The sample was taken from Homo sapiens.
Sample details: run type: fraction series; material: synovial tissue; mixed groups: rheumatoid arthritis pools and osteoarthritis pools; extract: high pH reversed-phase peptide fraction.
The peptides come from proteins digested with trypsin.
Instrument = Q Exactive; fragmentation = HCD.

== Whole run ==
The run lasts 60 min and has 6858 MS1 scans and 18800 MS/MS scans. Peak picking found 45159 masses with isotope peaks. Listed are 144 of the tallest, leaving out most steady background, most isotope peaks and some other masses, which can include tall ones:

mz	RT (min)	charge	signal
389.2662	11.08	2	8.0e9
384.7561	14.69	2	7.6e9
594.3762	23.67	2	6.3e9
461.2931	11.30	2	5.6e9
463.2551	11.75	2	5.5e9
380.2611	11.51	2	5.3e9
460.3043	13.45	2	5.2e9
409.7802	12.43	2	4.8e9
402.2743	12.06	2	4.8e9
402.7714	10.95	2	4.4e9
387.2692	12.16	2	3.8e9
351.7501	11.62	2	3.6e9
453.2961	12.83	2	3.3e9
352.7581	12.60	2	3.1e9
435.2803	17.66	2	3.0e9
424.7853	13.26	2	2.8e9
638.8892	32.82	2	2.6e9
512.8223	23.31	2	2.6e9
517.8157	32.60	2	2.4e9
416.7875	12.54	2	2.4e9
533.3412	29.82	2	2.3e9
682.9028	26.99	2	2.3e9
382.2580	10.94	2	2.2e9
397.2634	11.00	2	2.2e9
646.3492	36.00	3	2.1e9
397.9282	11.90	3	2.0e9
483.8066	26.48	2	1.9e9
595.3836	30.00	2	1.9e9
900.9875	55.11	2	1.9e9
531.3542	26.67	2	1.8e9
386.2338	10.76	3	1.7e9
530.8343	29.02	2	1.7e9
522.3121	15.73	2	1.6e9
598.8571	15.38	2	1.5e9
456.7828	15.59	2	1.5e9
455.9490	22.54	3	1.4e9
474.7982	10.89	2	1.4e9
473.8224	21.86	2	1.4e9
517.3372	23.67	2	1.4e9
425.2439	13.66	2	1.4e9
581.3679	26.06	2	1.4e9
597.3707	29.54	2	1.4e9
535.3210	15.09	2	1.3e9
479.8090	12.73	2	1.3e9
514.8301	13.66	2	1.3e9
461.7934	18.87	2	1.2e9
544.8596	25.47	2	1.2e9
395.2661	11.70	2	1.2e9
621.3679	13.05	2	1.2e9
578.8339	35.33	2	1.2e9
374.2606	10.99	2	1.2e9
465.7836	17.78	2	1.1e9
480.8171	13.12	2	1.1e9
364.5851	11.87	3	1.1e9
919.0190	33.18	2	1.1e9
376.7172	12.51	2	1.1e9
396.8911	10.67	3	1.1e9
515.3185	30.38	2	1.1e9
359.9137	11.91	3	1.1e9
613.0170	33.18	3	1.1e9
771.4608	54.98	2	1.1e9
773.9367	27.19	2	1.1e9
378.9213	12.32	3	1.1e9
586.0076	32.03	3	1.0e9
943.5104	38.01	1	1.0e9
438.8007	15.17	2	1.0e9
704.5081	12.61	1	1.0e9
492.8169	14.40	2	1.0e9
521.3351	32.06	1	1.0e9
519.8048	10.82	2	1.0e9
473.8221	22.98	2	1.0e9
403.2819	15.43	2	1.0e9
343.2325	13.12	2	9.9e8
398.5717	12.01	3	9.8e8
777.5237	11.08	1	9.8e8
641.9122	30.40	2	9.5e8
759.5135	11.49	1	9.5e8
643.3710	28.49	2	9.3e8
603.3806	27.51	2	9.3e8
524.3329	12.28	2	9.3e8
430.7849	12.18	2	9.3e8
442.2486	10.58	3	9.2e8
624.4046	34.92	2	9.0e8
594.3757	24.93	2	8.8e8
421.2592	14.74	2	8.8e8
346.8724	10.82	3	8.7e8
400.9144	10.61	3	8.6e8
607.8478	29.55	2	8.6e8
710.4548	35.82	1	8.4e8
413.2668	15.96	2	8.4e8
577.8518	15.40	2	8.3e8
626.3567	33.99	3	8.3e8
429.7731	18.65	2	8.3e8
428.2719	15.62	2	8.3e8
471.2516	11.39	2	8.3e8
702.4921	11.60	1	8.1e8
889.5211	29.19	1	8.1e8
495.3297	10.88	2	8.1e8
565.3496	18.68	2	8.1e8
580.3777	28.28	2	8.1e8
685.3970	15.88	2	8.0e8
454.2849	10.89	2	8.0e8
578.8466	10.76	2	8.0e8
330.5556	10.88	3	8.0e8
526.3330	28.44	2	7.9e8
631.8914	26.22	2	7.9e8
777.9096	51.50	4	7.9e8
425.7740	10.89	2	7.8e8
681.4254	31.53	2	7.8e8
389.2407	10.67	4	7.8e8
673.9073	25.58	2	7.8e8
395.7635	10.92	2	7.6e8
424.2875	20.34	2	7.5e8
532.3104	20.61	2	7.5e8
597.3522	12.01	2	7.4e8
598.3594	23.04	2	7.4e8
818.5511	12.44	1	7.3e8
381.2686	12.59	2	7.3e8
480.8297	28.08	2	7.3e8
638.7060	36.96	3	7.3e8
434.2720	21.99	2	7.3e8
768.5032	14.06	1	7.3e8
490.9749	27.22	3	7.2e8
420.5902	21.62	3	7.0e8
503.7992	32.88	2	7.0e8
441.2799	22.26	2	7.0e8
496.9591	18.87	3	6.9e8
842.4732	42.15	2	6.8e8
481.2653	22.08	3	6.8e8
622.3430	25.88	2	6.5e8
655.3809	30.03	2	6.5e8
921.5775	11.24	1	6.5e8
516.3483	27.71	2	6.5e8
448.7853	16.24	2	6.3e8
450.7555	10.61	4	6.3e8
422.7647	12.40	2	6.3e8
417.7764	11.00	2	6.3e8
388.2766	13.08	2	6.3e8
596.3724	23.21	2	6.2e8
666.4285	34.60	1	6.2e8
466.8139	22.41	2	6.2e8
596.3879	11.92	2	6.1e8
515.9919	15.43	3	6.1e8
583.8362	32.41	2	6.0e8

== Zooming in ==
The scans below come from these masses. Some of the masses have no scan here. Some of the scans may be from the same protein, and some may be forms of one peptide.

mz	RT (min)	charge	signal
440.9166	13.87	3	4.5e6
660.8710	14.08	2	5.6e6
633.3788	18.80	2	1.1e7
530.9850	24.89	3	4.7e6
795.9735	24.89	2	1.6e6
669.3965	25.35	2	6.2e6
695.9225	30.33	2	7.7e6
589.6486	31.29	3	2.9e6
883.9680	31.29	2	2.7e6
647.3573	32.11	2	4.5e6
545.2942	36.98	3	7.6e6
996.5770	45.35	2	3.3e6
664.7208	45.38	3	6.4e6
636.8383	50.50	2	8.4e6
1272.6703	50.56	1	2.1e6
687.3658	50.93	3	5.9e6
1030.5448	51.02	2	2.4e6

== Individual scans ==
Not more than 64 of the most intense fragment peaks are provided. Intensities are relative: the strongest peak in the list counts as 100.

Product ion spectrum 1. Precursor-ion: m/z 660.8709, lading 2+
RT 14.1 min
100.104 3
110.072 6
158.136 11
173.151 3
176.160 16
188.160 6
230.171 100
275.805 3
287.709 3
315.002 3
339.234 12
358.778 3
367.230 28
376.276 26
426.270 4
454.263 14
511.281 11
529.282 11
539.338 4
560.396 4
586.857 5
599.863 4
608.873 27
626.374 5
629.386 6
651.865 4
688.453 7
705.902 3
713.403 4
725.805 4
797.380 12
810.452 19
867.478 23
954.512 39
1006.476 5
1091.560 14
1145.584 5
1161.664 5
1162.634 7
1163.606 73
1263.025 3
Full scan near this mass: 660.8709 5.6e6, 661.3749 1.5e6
Sequence: [TMT6plex]-HSGPSSYK[TMT6plex] (high)
Fragment matches:
100.104 3 "n/a"
110.072 6 "imm H"
158.136 11 "n/a"
173.151 3 "n/a"
176.160 16 "n/a"
188.160 6 "n/a"
230.171 100 "whole tag"
275.805 3 "n/a"
287.709 3 "n/a"
315.002 3 "n/a"
339.234 12 "a1"
358.778 3 "n/a"
367.230 28 "b1"
376.276 26 "y1"
426.270 4 "a2"
454.263 14 "b2"
511.281 11 "b3"
529.282 11 "n/a"
539.338 4 "y2"
560.396 4 "n/a"
586.857 5 "n/a"
599.863 4 "n/a"
608.873 27 "n/a"
626.374 5 "y3"
629.386 6 "n/a"
651.865 4 "p-H2O^2"
688.453 7 "n/a"
705.902 3 "n/a"
713.403 4 "y4"
725.805 4 "n/a"
797.380 12 "n/a"
810.452 19 "y5"
867.478 23 "y6"
954.512 39 "y7"
1006.476 5 "n/a"
1091.560 14 "n/a"
1145.584 5 "n/a"
1161.664 5 "n/a"
1162.634 7 "n/a"
1163.606 73 "n/a"
1263.025 3 "n/a"

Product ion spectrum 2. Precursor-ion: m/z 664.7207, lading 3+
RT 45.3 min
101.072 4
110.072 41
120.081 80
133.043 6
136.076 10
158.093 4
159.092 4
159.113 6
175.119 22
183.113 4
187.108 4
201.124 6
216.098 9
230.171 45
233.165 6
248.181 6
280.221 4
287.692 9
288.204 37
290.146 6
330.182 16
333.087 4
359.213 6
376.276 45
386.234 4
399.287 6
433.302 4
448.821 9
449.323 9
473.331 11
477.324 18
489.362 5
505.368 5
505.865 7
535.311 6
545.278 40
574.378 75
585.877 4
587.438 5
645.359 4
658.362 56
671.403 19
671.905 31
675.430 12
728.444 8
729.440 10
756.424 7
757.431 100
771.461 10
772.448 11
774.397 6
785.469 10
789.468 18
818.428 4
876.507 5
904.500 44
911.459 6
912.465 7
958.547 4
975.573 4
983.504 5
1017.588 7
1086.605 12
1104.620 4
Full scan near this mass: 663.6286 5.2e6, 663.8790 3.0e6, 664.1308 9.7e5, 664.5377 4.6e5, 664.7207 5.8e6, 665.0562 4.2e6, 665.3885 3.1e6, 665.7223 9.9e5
Sequence: [TMT6plex]-EADLVFISVNTPTK[TMT6plex] (high)
Fragment matches:
101.072 4 "n/a"
110.072 41 "n/a"
120.081 80 "imm F"
133.043 6 "n/a"
136.076 10 "n/a"
158.093 4 "n/a"
159.092 4 "n/a"
159.113 6 "SV-CO internal"
175.119 22 "n/a"
183.113 4 "IS-H2O internal"
187.108 4 "SV internal"
201.124 6 "IS internal"
216.098 9 "NT internal"
230.171 45 "whole tag"
233.165 6 "n/a"
248.181 6 "n/a"
280.221 4 "n/a"
287.692 9 "y3^2"
288.204 37 "n/a"
290.146 6 "n/a"
330.182 16 "n/a"
333.087 4 "n/a"
359.213 6 "b1"
376.276 45 "y1"
386.234 4 "y5-H2O^2"
399.287 6 "n/a"
433.302 4 "n/a"
448.821 9 "n/a"
449.323 9 "n/a"
473.331 11 "n/a"
477.324 18 "y2"
489.362 5 "n/a"
505.368 5 "n/a"
505.865 7 "n/a"
535.311 6 "n/a"
545.278 40 "b3"
574.378 75 "y3"
585.877 4 "n/a"
587.438 5 "n/a"
645.359 4 "n/a"
658.362 56 "b4"
671.403 19 "n/a"
671.905 31 "n/a"
675.430 12 "y4"
728.444 8 "n/a"
729.440 10 "a5"
756.424 7 "n/a"
757.431 100 "b5"
771.461 10 "y5-H2O"
772.448 11 "y5-NH3"
774.397 6 "n/a"
785.469 10 "n/a"
789.468 18 "y5"
818.428 4 "n/a"
876.507 5 "a6"
904.500 44 "b6"
911.459 6 "n/a"
912.465 7 "n/a"
958.547 4 "y7-NH3"
975.573 4 "y7"
983.504 5 "n/a"
1017.588 7 "b7"
1086.605 12 "b8-H2O"
1104.620 4 "b8"

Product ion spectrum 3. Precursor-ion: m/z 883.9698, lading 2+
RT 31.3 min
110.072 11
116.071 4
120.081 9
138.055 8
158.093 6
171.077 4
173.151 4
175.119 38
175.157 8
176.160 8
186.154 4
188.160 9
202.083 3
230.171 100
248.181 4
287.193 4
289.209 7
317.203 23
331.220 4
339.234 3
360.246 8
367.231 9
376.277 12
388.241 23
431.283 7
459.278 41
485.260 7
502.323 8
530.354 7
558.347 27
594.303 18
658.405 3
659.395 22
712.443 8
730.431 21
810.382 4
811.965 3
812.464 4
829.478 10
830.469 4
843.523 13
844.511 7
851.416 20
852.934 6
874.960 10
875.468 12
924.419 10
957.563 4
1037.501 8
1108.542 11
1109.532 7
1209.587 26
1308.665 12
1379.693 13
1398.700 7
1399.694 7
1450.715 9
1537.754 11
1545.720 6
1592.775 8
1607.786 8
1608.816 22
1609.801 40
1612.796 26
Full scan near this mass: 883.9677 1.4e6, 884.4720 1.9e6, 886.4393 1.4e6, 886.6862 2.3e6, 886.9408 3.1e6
Sequence: [TMT6plex]-SAAVTALNSESNFAR (high)
Fragment matches:
110.072 11 "n/a"
116.071 4 "n/a"
120.081 9 "imm F"
138.055 8 "n/a"
158.093 6 "y1-NH3"
171.077 4 "n/a"
173.151 4 "n/a"
175.119 38 "y1"
175.157 8 "n/a"
176.160 8 "n/a"
186.154 4 "n/a"
188.160 9 "n/a"
202.083 3 "NS internal"
230.171 100 "whole tag"
248.181 4 "n/a"
287.193 4 "n/a"
289.209 7 "a1"
317.203 23 "b1"
331.220 4 "n/a"
339.234 3 "n/a"
360.246 8 "a2"
367.231 9 "n/a"
376.277 12 "n/a"
388.241 23 "b2"
431.283 7 "a3"
459.278 41 "b3"
485.260 7 "n/a"
502.323 8 "n/a"
530.354 7 "a4"
558.347 27 "b4"
594.303 18 "y5"
658.405 3 "n/a"
659.395 22 "b5"
712.443 8 "n/a"
730.431 21 "b6"
810.382 4 "y7"
811.965 3 "n/a"
812.464 4 "n/a"
829.478 10 "n/a"
830.469 4 "n/a"
843.523 13 "b7"
844.511 7 "n/a"
851.416 20 "n/a"
852.934 6 "n/a"
874.960 10 "p-H2O^2"
875.468 12 "p-H2O^2 iso1"
924.419 10 "y8"
957.563 4 "b8"
1037.501 8 "y9"
1108.542 11 "y10"
1109.532 7 "n/a"
1209.587 26 "y11"
1308.665 12 "y12"
1379.693 13 "y13"
1398.700 7 "n/a"
1399.694 7 "n/a"
1450.715 9 "n/a"
1537.754 11 "n/a"
1545.720 6 "n/a"
1592.775 8 "n/a"
1607.786 8 "n/a"
1608.816 22 "n/a"
1609.801 40 "n/a"
1612.796 26 "n/a"

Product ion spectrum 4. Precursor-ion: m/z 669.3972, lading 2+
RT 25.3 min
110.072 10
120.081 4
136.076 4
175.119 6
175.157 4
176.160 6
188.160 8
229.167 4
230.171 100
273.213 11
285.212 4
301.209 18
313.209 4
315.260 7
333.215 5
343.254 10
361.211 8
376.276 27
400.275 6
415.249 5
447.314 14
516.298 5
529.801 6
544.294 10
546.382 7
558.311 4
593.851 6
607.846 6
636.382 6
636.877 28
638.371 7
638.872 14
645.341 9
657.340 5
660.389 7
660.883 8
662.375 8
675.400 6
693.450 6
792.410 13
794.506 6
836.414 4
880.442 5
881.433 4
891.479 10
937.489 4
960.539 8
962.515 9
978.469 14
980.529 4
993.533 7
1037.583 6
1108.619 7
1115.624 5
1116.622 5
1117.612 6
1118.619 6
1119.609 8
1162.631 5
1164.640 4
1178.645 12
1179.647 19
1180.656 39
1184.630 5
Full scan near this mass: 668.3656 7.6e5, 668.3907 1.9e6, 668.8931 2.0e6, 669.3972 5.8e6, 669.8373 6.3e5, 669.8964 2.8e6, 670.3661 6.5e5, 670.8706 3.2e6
Sequence: [TMT6plex]-ANETFVAK[TMT6plex] (high)
Fragment matches:
110.072 10 "n/a"
120.081 4 "imm F"
136.076 4 "n/a"
175.119 6 "n/a"
175.157 4 "n/a"
176.160 6 "n/a"
188.160 8 "n/a"
229.167 4 "n/a"
230.171 100 "whole tag"
273.213 11 "a1"
285.212 4 "n/a"
301.209 18 "b1"
313.209 4 "n/a"
315.260 7 "n/a"
333.215 5 "n/a"
343.254 10 "n/a"
361.211 8 "n/a"
376.276 27 "y1"
400.275 6 "n/a"
415.249 5 "b2"
447.314 14 "y2"
516.298 5 "a3"
529.801 6 "n/a"
544.294 10 "b3"
546.382 7 "y3"
558.311 4 "n/a"
593.851 6 "n/a"
607.846 6 "n/a"
636.382 6 "n/a"
636.877 28 "n/a"
638.371 7 "n/a"
638.872 14 "n/a"
645.341 9 "b4"
657.340 5 "n/a"
660.389 7 "p-H2O^2"
660.883 8 "p-NH3^2"
662.375 8 "n/a"
675.400 6 "n/a"
693.450 6 "y4"
792.410 13 "b5"
794.506 6 "y5"
836.414 4 "n/a"
880.442 5 "n/a"
881.433 4 "n/a"
891.479 10 "b6"
937.489 4 "n/a"
960.539 8 "n/a"
962.515 9 "b7"
978.469 14 "n/a"
980.529 4 "n/a"
993.533 7 "n/a"
1037.583 6 "y7"
1108.619 7 "n/a"
1115.624 5 "n/a"
1116.622 5 "n/a"
1117.612 6 "n/a"
1118.619 6 "n/a"
1119.609 8 "n/a"
1162.631 5 "n/a"
1164.640 4 "n/a"
1178.645 12 "n/a"
1179.647 19 "n/a"
1180.656 39 "n/a"
1184.630 5 "n/a"

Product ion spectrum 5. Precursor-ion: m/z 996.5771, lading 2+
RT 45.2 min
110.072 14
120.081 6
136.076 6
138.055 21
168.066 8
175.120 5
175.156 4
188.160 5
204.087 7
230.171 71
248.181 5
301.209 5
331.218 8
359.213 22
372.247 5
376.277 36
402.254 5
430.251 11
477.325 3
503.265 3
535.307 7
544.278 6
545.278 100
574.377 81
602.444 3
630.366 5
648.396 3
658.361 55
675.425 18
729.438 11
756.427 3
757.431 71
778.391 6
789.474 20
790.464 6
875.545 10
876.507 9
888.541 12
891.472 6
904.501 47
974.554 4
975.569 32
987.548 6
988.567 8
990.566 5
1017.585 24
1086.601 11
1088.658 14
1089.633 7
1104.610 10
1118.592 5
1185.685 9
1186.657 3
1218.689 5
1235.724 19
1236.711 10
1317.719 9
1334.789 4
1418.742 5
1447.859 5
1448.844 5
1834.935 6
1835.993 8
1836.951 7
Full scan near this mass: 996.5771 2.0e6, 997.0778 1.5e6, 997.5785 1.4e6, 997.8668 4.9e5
Same neutral mass as scan 2, at another charge and at about the same time. Shared peaks include scan 2's b7, b8, y1, y2, y3, y4, y5 and y7.
Sequence: [TMT6plex]-EADLVFISVNTPTK[TMT6plex] (high)
Fragment matches:
110.072 14 "n/a"
120.081 6 "imm F"
136.076 6 "n/a"
138.055 21 "n/a"
168.066 8 "n/a"
175.120 5 "n/a"
175.156 4 "n/a"
188.160 5 "n/a"
204.087 7 "n/a"
230.171 71 "whole tag"
248.181 5 "n/a"
301.209 5 "n/a"
331.218 8 "a1"
359.213 22 "b1"
372.247 5 "n/a"
376.277 36 "y1"
402.254 5 "a2"
430.251 11 "b2"
477.325 3 "y2"
503.265 3 "n/a"
535.307 7 "n/a"
544.278 6 "n/a"
545.278 100 "b3"
574.377 81 "y3"
602.444 3 "n/a"
630.366 5 "a4"
648.396 3 "n/a"
658.361 55 "b4"
675.425 18 "y4"
729.438 11 "a5"
756.427 3 "n/a"
757.431 71 "b5"
778.391 6 "n/a"
789.474 20 "y5"
790.464 6 "n/a"
875.545 10 "n/a"
876.507 9 "a6"
888.541 12 "y6"
891.472 6 "n/a"
904.501 47 "b6"
974.554 4 "n/a"
975.569 32 "y7"
987.548 6 "n/a"
988.567 8 "n/a"
990.566 5 "n/a"
1017.585 24 "b7"
1086.601 11 "b8-H2O"
1088.658 14 "y8"
1089.633 7 "n/a"
1104.610 10 "b8"
1118.592 5 "n/a"
1185.685 9 "b9-H2O"
1186.657 3 "n/a"
1218.689 5 "y9-NH3"
1235.724 19 "y9"
1236.711 10 "n/a"
1317.719 9 "b10"
1334.789 4 "y10"
1418.742 5 "n/a"
1447.859 5 "n/a"
1448.844 5 "n/a"
1834.935 6 "n/a"
1835.993 8 "n/a"
1836.951 7 "n/a"

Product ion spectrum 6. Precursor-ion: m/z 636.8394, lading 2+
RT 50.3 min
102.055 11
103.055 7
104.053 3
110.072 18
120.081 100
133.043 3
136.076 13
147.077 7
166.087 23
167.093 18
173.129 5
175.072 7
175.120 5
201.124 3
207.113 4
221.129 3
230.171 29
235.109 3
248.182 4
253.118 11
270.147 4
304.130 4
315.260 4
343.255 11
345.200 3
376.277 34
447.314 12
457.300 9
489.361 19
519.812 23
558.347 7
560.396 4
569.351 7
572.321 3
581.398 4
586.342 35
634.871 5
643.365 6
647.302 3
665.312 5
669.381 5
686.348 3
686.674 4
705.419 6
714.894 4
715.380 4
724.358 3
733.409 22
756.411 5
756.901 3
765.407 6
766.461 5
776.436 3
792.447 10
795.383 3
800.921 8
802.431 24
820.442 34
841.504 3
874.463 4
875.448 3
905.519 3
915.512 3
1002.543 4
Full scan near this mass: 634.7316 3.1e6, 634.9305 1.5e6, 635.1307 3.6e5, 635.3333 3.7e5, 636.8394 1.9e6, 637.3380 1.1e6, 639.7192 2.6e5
Sequence: [TMT6plex]-INEFSISSF (high)
Fragment matches:
102.055 11 "imm E"
103.055 7 "n/a"
104.053 3 "n/a"
110.072 18 "n/a"
120.081 100 "imm F"
133.043 3 "n/a"
136.076 13 "n/a"
147.077 7 "SS-CO internal"
166.087 23 "y1"
167.093 18 "n/a"
173.129 5 "SI-CO internal"
175.072 7 "SS internal"
175.120 5 "n/a"
201.124 3 "SI internal"
207.113 4 "n/a"
221.129 3 "n/a"
230.171 29 "whole tag"
235.109 3 "y2-H2O"
248.182 4 "n/a"
253.118 11 "y2"
270.147 4 "n/a"
304.130 4 "n/a"
315.260 4 "a1"
343.255 11 "b1"
345.200 3 "n/a"
376.277 34 "n/a"
447.314 12 "n/a"
457.300 9 "b2"
489.361 19 "n/a"
519.812 23 "n/a"
558.347 7 "a3"
560.396 4 "n/a"
569.351 7 "n/a"
572.321 3 "n/a"
581.398 4 "n/a"
586.342 35 "b3"
634.871 5 "n/a"
643.365 6 "n/a"
647.302 3 "n/a"
665.312 5 "n/a"
669.381 5 "n/a"
686.348 3 "n/a"
686.674 4 "n/a"
705.419 6 "a4"
714.894 4 "n/a"
715.380 4 "n/a"
724.358 3 "n/a"
733.409 22 "b4"
756.411 5 "n/a"
756.901 3 "n/a"
765.407 6 "n/a"
766.461 5 "n/a"
776.436 3 "n/a"
792.447 10 "a5"
795.383 3 "n/a"
800.921 8 "n/a"
802.431 24 "b5-H2O"
820.442 34 "b5"
841.504 3 "n/a"
874.463 4 "n/a"
875.448 3 "n/a"
905.519 3 "n/a"
915.512 3 "b6-H2O"
1002.543 4 "b7-H2O"

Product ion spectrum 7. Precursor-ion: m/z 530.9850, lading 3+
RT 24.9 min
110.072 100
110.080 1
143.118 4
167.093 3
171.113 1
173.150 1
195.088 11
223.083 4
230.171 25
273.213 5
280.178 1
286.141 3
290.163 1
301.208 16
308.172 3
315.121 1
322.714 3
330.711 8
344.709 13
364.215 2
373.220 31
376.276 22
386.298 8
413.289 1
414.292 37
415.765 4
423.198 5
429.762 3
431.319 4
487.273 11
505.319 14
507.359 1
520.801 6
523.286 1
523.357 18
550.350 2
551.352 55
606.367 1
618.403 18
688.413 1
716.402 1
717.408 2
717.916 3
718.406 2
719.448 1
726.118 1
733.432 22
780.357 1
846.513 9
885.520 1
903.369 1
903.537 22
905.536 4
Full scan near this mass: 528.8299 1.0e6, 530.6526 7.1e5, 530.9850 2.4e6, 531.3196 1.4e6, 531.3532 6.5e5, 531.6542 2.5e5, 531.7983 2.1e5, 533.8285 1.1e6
Sequence: [TMT6plex]-ALHHGIDLEK[TMT6plex] (high)
Fragment matches:
110.072 100 "imm H"
110.080 1 "n/a"
143.118 4 "GI-CO internal"
167.093 3 "HG-CO internal"
171.113 1 "GI internal"
173.150 1 "n/a"
195.088 11 "HG internal"
223.083 4 "n/a"
230.171 25 "whole tag"
273.213 5 "a1"
280.178 1 "n/a"
286.141 3 "GID internal"
290.163 1 "n/a"
301.208 16 "b1"
308.172 3 "HGI internal"
315.121 1 "n/a"
322.714 3 "n/a"
330.711 8 "n/a"
344.709 13 "b4^2"
364.215 2 "b5-H2O^2"
373.220 31 "b5^2"
376.276 22 "y1"
386.298 8 "a2"
413.289 1 "n/a"
414.292 37 "b2"
415.765 4 "n/a"
423.198 5 "HGID internal"
429.762 3 "b6^2"
431.319 4 "n/a"
487.273 11 "b7^2"
505.319 14 "y2"
507.359 1 "n/a"
520.801 6 "y7^2"
523.286 1 "n/a"
523.357 18 "a3"
550.350 2 "n/a"
551.352 55 "b3"
606.367 1 "n/a"
618.403 18 "y3"
688.413 1 "b4"
716.402 1 "y4-NH3"
717.408 2 "n/a"
717.916 3 "n/a"
718.406 2 "n/a"
719.448 1 "n/a"
726.118 1 "n/a"
733.432 22 "y4"
780.357 1 "n/a"
846.513 9 "y5"
885.520 1 "y6-H2O"
903.369 1 "n/a"
903.537 22 "y6"
905.536 4 "n/a"

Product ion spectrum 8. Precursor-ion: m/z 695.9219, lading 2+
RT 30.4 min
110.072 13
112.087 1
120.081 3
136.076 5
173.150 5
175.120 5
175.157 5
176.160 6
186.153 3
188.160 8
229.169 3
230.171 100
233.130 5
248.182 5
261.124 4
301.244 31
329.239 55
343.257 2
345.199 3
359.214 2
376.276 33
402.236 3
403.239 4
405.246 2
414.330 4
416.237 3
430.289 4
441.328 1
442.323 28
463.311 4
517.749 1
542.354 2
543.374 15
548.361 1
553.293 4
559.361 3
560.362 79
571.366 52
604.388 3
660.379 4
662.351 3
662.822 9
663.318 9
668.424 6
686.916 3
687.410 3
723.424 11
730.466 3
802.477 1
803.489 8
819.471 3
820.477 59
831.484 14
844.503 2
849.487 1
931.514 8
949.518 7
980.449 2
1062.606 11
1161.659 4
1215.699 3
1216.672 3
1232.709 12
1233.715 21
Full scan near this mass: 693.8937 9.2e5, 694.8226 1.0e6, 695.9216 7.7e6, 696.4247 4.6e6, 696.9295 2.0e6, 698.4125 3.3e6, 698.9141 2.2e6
Sequence: [TMT6plex]-VLEPYPSK[TMT6plex] (high)
Fragment matches:
110.072 13 "n/a"
112.087 1 "n/a"
120.081 3 "n/a"
136.076 5 "imm Y"
173.150 5 "n/a"
175.120 5 "n/a"
175.157 5 "n/a"
176.160 6 "n/a"
186.153 3 "n/a"
188.160 8 "n/a"
229.169 3 "n/a"
230.171 100 "whole tag"
233.130 5 "PY-CO internal"
248.182 5 "n/a"
261.124 4 "PY internal"
301.244 31 "a1"
329.239 55 "b1"
343.257 2 "n/a"
345.199 3 "n/a"
359.214 2 "n/a"
376.276 33 "y1"
402.236 3 "n/a"
403.239 4 "n/a"
405.246 2 "n/a"
414.330 4 "a2"
416.237 3 "n/a"
430.289 4 "n/a"
441.328 1 "n/a"
442.323 28 "b2"
463.311 4 "y2"
517.749 1 "n/a"
542.354 2 "y3-H2O"
543.374 15 "a3"
548.361 1 "n/a"
553.293 4 "n/a"
559.361 3 "n/a"
560.362 79 "y3"
571.366 52 "b3"
604.388 3 "n/a"
660.379 4 "n/a"
662.351 3 "n/a"
662.822 9 "n/a"
663.318 9 "n/a"
668.424 6 "b4"
686.916 3 "p-H2O^2"
687.410 3 "p-NH3^2"
723.424 11 "y4"
730.466 3 "n/a"
802.477 1 "n/a"
803.489 8 "a5"
819.471 3 "n/a"
820.477 59 "y5"
831.484 14 "b5"
844.503 2 "n/a"
849.487 1 "n/a"
931.514 8 "y6-H2O"
949.518 7 "y6"
980.449 2 "n/a"
1062.606 11 "y7"
1161.659 4 "n/a"
1215.699 3 "n/a"
1216.672 3 "n/a"
1232.709 12 "n/a"
1233.715 21 "n/a"

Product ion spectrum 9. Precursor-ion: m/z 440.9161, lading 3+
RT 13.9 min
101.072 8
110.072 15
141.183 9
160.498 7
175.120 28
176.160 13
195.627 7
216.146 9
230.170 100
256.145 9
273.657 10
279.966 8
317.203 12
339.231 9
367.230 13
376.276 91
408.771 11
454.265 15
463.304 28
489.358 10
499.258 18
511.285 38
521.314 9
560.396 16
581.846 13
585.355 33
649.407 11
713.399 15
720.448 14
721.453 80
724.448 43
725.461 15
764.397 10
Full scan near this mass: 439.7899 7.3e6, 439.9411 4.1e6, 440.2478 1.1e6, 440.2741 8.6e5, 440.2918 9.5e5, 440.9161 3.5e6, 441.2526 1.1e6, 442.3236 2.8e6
The same neutral mass as scan 1, at another charge and at about the same time. The peaks in common include that scan's b1, b2, b3, y1 and y4.
Sequence: [TMT6plex]-HSGPSSYK[TMT6plex] (fairly high)
Fragment matches:
101.072 8 "n/a"
110.072 15 "imm H"
141.183 9 "n/a"
160.498 7 "n/a"
175.120 28 "n/a"
176.160 13 "n/a"
195.627 7 "n/a"
216.146 9 "n/a"
230.170 100 "whole tag"
256.145 9 "b3^2"
273.657 10 "n/a"
279.966 8 "n/a"
317.203 12 "n/a"
339.231 9 "a1"
367.230 13 "b1"
376.276 91 "y1"
408.771 11 "n/a"
454.265 15 "b2"
463.304 28 "n/a"
489.358 10 "n/a"
499.258 18 "n/a"
511.285 38 "b3"
521.314 9 "n/a"
560.396 16 "n/a"
581.846 13 "n/a"
585.355 33 "n/a"
649.407 11 "n/a"
713.399 15 "y4"
720.448 14 "n/a"
721.453 80 "n/a"
724.448 43 "n/a"
725.461 15 "n/a"
764.397 10 "b6-H2O"

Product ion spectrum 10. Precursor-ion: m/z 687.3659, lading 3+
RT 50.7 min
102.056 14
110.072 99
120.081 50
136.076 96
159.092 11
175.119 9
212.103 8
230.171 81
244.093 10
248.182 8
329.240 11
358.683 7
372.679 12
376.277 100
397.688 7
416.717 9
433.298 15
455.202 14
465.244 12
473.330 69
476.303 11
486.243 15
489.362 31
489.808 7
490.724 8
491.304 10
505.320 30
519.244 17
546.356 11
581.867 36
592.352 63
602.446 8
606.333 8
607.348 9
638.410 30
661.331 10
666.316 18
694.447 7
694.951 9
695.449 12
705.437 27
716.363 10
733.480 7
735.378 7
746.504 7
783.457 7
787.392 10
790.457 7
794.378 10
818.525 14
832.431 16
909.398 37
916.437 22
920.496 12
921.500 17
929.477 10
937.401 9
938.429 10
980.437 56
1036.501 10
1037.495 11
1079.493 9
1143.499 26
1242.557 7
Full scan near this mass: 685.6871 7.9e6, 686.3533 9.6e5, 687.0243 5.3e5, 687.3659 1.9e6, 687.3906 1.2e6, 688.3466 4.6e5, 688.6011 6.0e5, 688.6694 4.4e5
Sequence: [TMT6plex]-C[Carbamidomethyl]EFQDAYVLLSEK[TMT6plex] (high)
Fragment matches:
102.056 14 "imm E"
110.072 99 "n/a"
120.081 50 "imm F"
136.076 96 "imm Y"
159.092 11 "n/a"
175.119 9 "n/a"
212.103 8 "n/a"
230.171 81 "whole tag"
244.093 10 "QD internal"
248.182 8 "n/a"
329.240 11 "n/a"
358.683 7 "n/a"
372.679 12 "n/a"
376.277 100 "y1"
397.688 7 "n/a"
416.717 9 "n/a"
433.298 15 "n/a"
455.202 14 "n/a"
465.244 12 "n/a"
473.330 69 "n/a"
476.303 11 "n/a"
486.243 15 "n/a"
489.362 31 "n/a"
489.808 7 "n/a"
490.724 8 "n/a"
491.304 10 "n/a"
505.320 30 "y2"
519.244 17 "b2"
546.356 11 "n/a"
581.867 36 "n/a"
592.352 63 "y3"
602.446 8 "n/a"
606.333 8 "n/a"
607.348 9 "n/a"
638.410 30 "n/a"
661.331 10 "n/a"
666.316 18 "b3"
694.447 7 "n/a"
694.951 9 "n/a"
695.449 12 "n/a"
705.437 27 "y4"
716.363 10 "n/a"
733.480 7 "n/a"
735.378 7 "n/a"
746.504 7 "n/a"
783.457 7 "n/a"
787.392 10 "n/a"
790.457 7 "n/a"
794.378 10 "b4"
818.525 14 "y5"
832.431 16 "n/a"
909.398 37 "b5"
916.437 22 "n/a"
920.496 12 "n/a"
921.500 17 "n/a"
929.477 10 "n/a"
937.401 9 "n/a"
938.429 10 "n/a"
980.437 56 "b6"
1036.501 10 "n/a"
1037.495 11 "n/a"
1079.493 9 "n/a"
1143.499 26 "b7"
1242.557 7 "n/a"

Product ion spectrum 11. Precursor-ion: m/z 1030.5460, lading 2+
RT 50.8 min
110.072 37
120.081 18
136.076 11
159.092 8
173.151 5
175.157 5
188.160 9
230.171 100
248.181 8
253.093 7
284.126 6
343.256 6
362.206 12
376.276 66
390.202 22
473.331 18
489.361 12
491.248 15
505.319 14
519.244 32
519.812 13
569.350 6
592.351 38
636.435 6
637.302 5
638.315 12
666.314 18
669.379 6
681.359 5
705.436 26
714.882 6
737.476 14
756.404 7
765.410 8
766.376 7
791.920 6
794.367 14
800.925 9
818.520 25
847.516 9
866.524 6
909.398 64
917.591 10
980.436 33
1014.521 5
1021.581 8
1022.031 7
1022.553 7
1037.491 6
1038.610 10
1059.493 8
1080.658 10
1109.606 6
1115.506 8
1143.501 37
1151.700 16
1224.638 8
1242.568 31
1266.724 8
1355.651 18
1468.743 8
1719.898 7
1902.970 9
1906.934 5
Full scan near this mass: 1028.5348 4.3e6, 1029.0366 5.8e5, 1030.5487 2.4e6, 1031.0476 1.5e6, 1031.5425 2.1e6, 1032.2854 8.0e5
The same neutral mass as scan 10, at another charge and at about the same time. Recurring here: that scan's b5, b6, b7, y1, y2, y3, y4 and y5.
Sequence: [TMT6plex]-C[Carbamidomethyl]EFQDAYVLLSEK[TMT6plex] (high)
Fragment matches:
110.072 37 "n/a"
120.081 18 "imm F"
136.076 11 "imm Y"
159.092 8 "n/a"
173.151 5 "n/a"
175.157 5 "n/a"
188.160 9 "n/a"
230.171 100 "whole tag"
248.181 8 "n/a"
253.093 7 "n/a"
284.126 6 "n/a"
343.256 6 "n/a"
362.206 12 "a1"
376.276 66 "y1"
390.202 22 "b1"
473.331 18 "n/a"
489.361 12 "n/a"
491.248 15 "a2"
505.319 14 "y2"
519.244 32 "b2"
519.812 13 "n/a"
569.350 6 "n/a"
592.351 38 "y3"
636.435 6 "n/a"
637.302 5 "n/a"
638.315 12 "a3"
666.314 18 "b3"
669.379 6 "n/a"
681.359 5 "n/a"
705.436 26 "y4"
714.882 6 "n/a"
737.476 14 "n/a"
756.404 7 "n/a"
765.410 8 "n/a"
766.376 7 "a4"
791.920 6 "n/a"
794.367 14 "b4"
800.925 9 "n/a"
818.520 25 "y5"
847.516 9 "n/a"
866.524 6 "n/a"
909.398 64 "b5"
917.591 10 "y6"
980.436 33 "b6"
1014.521 5 "n/a"
1021.581 8 "n/a"
1022.031 7 "p-NH3^2"
1022.553 7 "n/a"
1037.491 6 "n/a"
1038.610 10 "n/a"
1059.493 8 "n/a"
1080.658 10 "y7"
1109.606 6 "n/a"
1115.506 8 "a7"
1143.501 37 "b7"
1151.700 16 "y8"
1224.638 8 "n/a"
1242.568 31 "b8"
1266.724 8 "y9"
1355.651 18 "b9"
1468.743 8 "b10"
1719.898 7 "n/a"
1902.970 9 "n/a"
1906.934 5 "n/a"

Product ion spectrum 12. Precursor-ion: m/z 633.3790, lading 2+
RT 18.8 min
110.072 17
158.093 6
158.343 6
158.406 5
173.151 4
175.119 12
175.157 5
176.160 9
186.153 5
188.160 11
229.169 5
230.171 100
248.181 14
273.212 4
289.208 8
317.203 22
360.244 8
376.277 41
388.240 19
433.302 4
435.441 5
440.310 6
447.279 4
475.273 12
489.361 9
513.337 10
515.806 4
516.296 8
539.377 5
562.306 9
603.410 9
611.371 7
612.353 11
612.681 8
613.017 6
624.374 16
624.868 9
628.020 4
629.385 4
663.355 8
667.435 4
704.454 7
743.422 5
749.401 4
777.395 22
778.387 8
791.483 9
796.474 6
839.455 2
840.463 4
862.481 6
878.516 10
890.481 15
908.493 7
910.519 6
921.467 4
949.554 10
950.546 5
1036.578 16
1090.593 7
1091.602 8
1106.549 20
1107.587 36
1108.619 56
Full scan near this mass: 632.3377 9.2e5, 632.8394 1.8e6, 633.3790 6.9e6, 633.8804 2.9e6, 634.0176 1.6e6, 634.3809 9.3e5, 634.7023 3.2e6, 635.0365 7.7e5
Sequence: [TMT6plex]-SASSTNLK[TMT6plex] (high)
Fragment matches:
110.072 17 "n/a"
158.093 6 "n/a"
158.343 6 "n/a"
158.406 5 "n/a"
173.151 4 "n/a"
175.119 12 "n/a"
175.157 5 "n/a"
176.160 9 "n/a"
186.153 5 "n/a"
188.160 11 "n/a"
229.169 5 "n/a"
230.171 100 "whole tag"
248.181 14 "n/a"
273.212 4 "n/a"
289.208 8 "a1"
317.203 22 "b1"
360.244 8 "a2"
376.277 41 "y1"
388.240 19 "b2"
433.302 4 "n/a"
435.441 5 "n/a"
440.310 6 "n/a"
447.279 4 "a3"
475.273 12 "b3"
489.361 9 "y2"
513.337 10 "n/a"
515.806 4 "n/a"
516.296 8 "n/a"
539.377 5 "n/a"
562.306 9 "b4"
603.410 9 "y3"
611.371 7 "n/a"
612.353 11 "n/a"
612.681 8 "n/a"
613.017 6 "n/a"
624.374 16 "p-H2O^2"
624.868 9 "p-NH3^2"
628.020 4 "n/a"
629.385 4 "n/a"
663.355 8 "b5"
667.435 4 "n/a"
704.454 7 "y4"
743.422 5 "n/a"
749.401 4 "a6"
777.395 22 "b6"
778.387 8 "n/a"
791.483 9 "y5"
796.474 6 "n/a"
839.455 2 "n/a"
840.463 4 "n/a"
862.481 6 "a7"
878.516 10 "y6"
890.481 15 "b7"
908.493 7 "n/a"
910.519 6 "n/a"
921.467 4 "n/a"
949.554 10 "y7"
950.546 5 "n/a"
1036.578 16 "n/a"
1090.593 7 "n/a"
1091.602 8 "n/a"
1106.549 20 "n/a"
1107.587 36 "n/a"
1108.619 56 "n/a"

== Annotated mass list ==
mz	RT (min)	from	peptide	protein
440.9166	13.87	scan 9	[TMT6plex]-HSGPSSYK[TMT6plex]	FHL1
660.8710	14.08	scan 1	[TMT6plex]-HSGPSSYK[TMT6plex]	FHL1
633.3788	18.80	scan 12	[TMT6plex]-SASSTNLK[TMT6plex]	CS
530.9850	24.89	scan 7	[TMT6plex]-ALHHGIDLEK[TMT6plex]	DARS1
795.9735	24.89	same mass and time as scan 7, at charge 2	[TMT6plex]-ALHHGIDLEK[TMT6plex]	DARS1
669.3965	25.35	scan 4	[TMT6plex]-ANETFVAK[TMT6plex]	FHL1 (or a close relative)
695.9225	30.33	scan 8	[TMT6plex]-VLEPYPSK[TMT6plex]	LARS1
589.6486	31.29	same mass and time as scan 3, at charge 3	[TMT6plex]-SAAVTALNSESNFAR	CS
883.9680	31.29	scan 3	[TMT6plex]-SAAVTALNSESNFAR	CS
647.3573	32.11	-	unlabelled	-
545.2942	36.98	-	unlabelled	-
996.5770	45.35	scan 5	[TMT6plex]-EADLVFISVNTPTK[TMT6plex]	UGDH
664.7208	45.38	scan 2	[TMT6plex]-EADLVFISVNTPTK[TMT6plex]	UGDH
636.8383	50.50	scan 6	[TMT6plex]-INEFSISSF	FMOD
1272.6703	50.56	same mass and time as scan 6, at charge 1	[TMT6plex]-INEFSISSF	FMOD
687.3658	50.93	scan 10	[TMT6plex]-C[Carbamidomethyl]EFQDAYVLLSEK[TMT6plex]	HSPD1
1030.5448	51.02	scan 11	[TMT6plex]-C[Carbamidomethyl]EFQDAYVLLSEK[TMT6plex]	HSPD1

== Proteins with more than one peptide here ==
- Scans 1, 4 and 9: 2 peptides of Isoform 5 of Four and a half LIM domains protein 1 (FHL1, Q13642-5). These scans cover residues 6-13 and 92-99 of its 296 residues. 1 of the peptides could also come from a close relative.
- Scans 3 and 12: 2 peptides of Citrate synthase, mitochondrial (CS, O75390). These scans cover residues 27-34 and 169-183 of its 466 residues.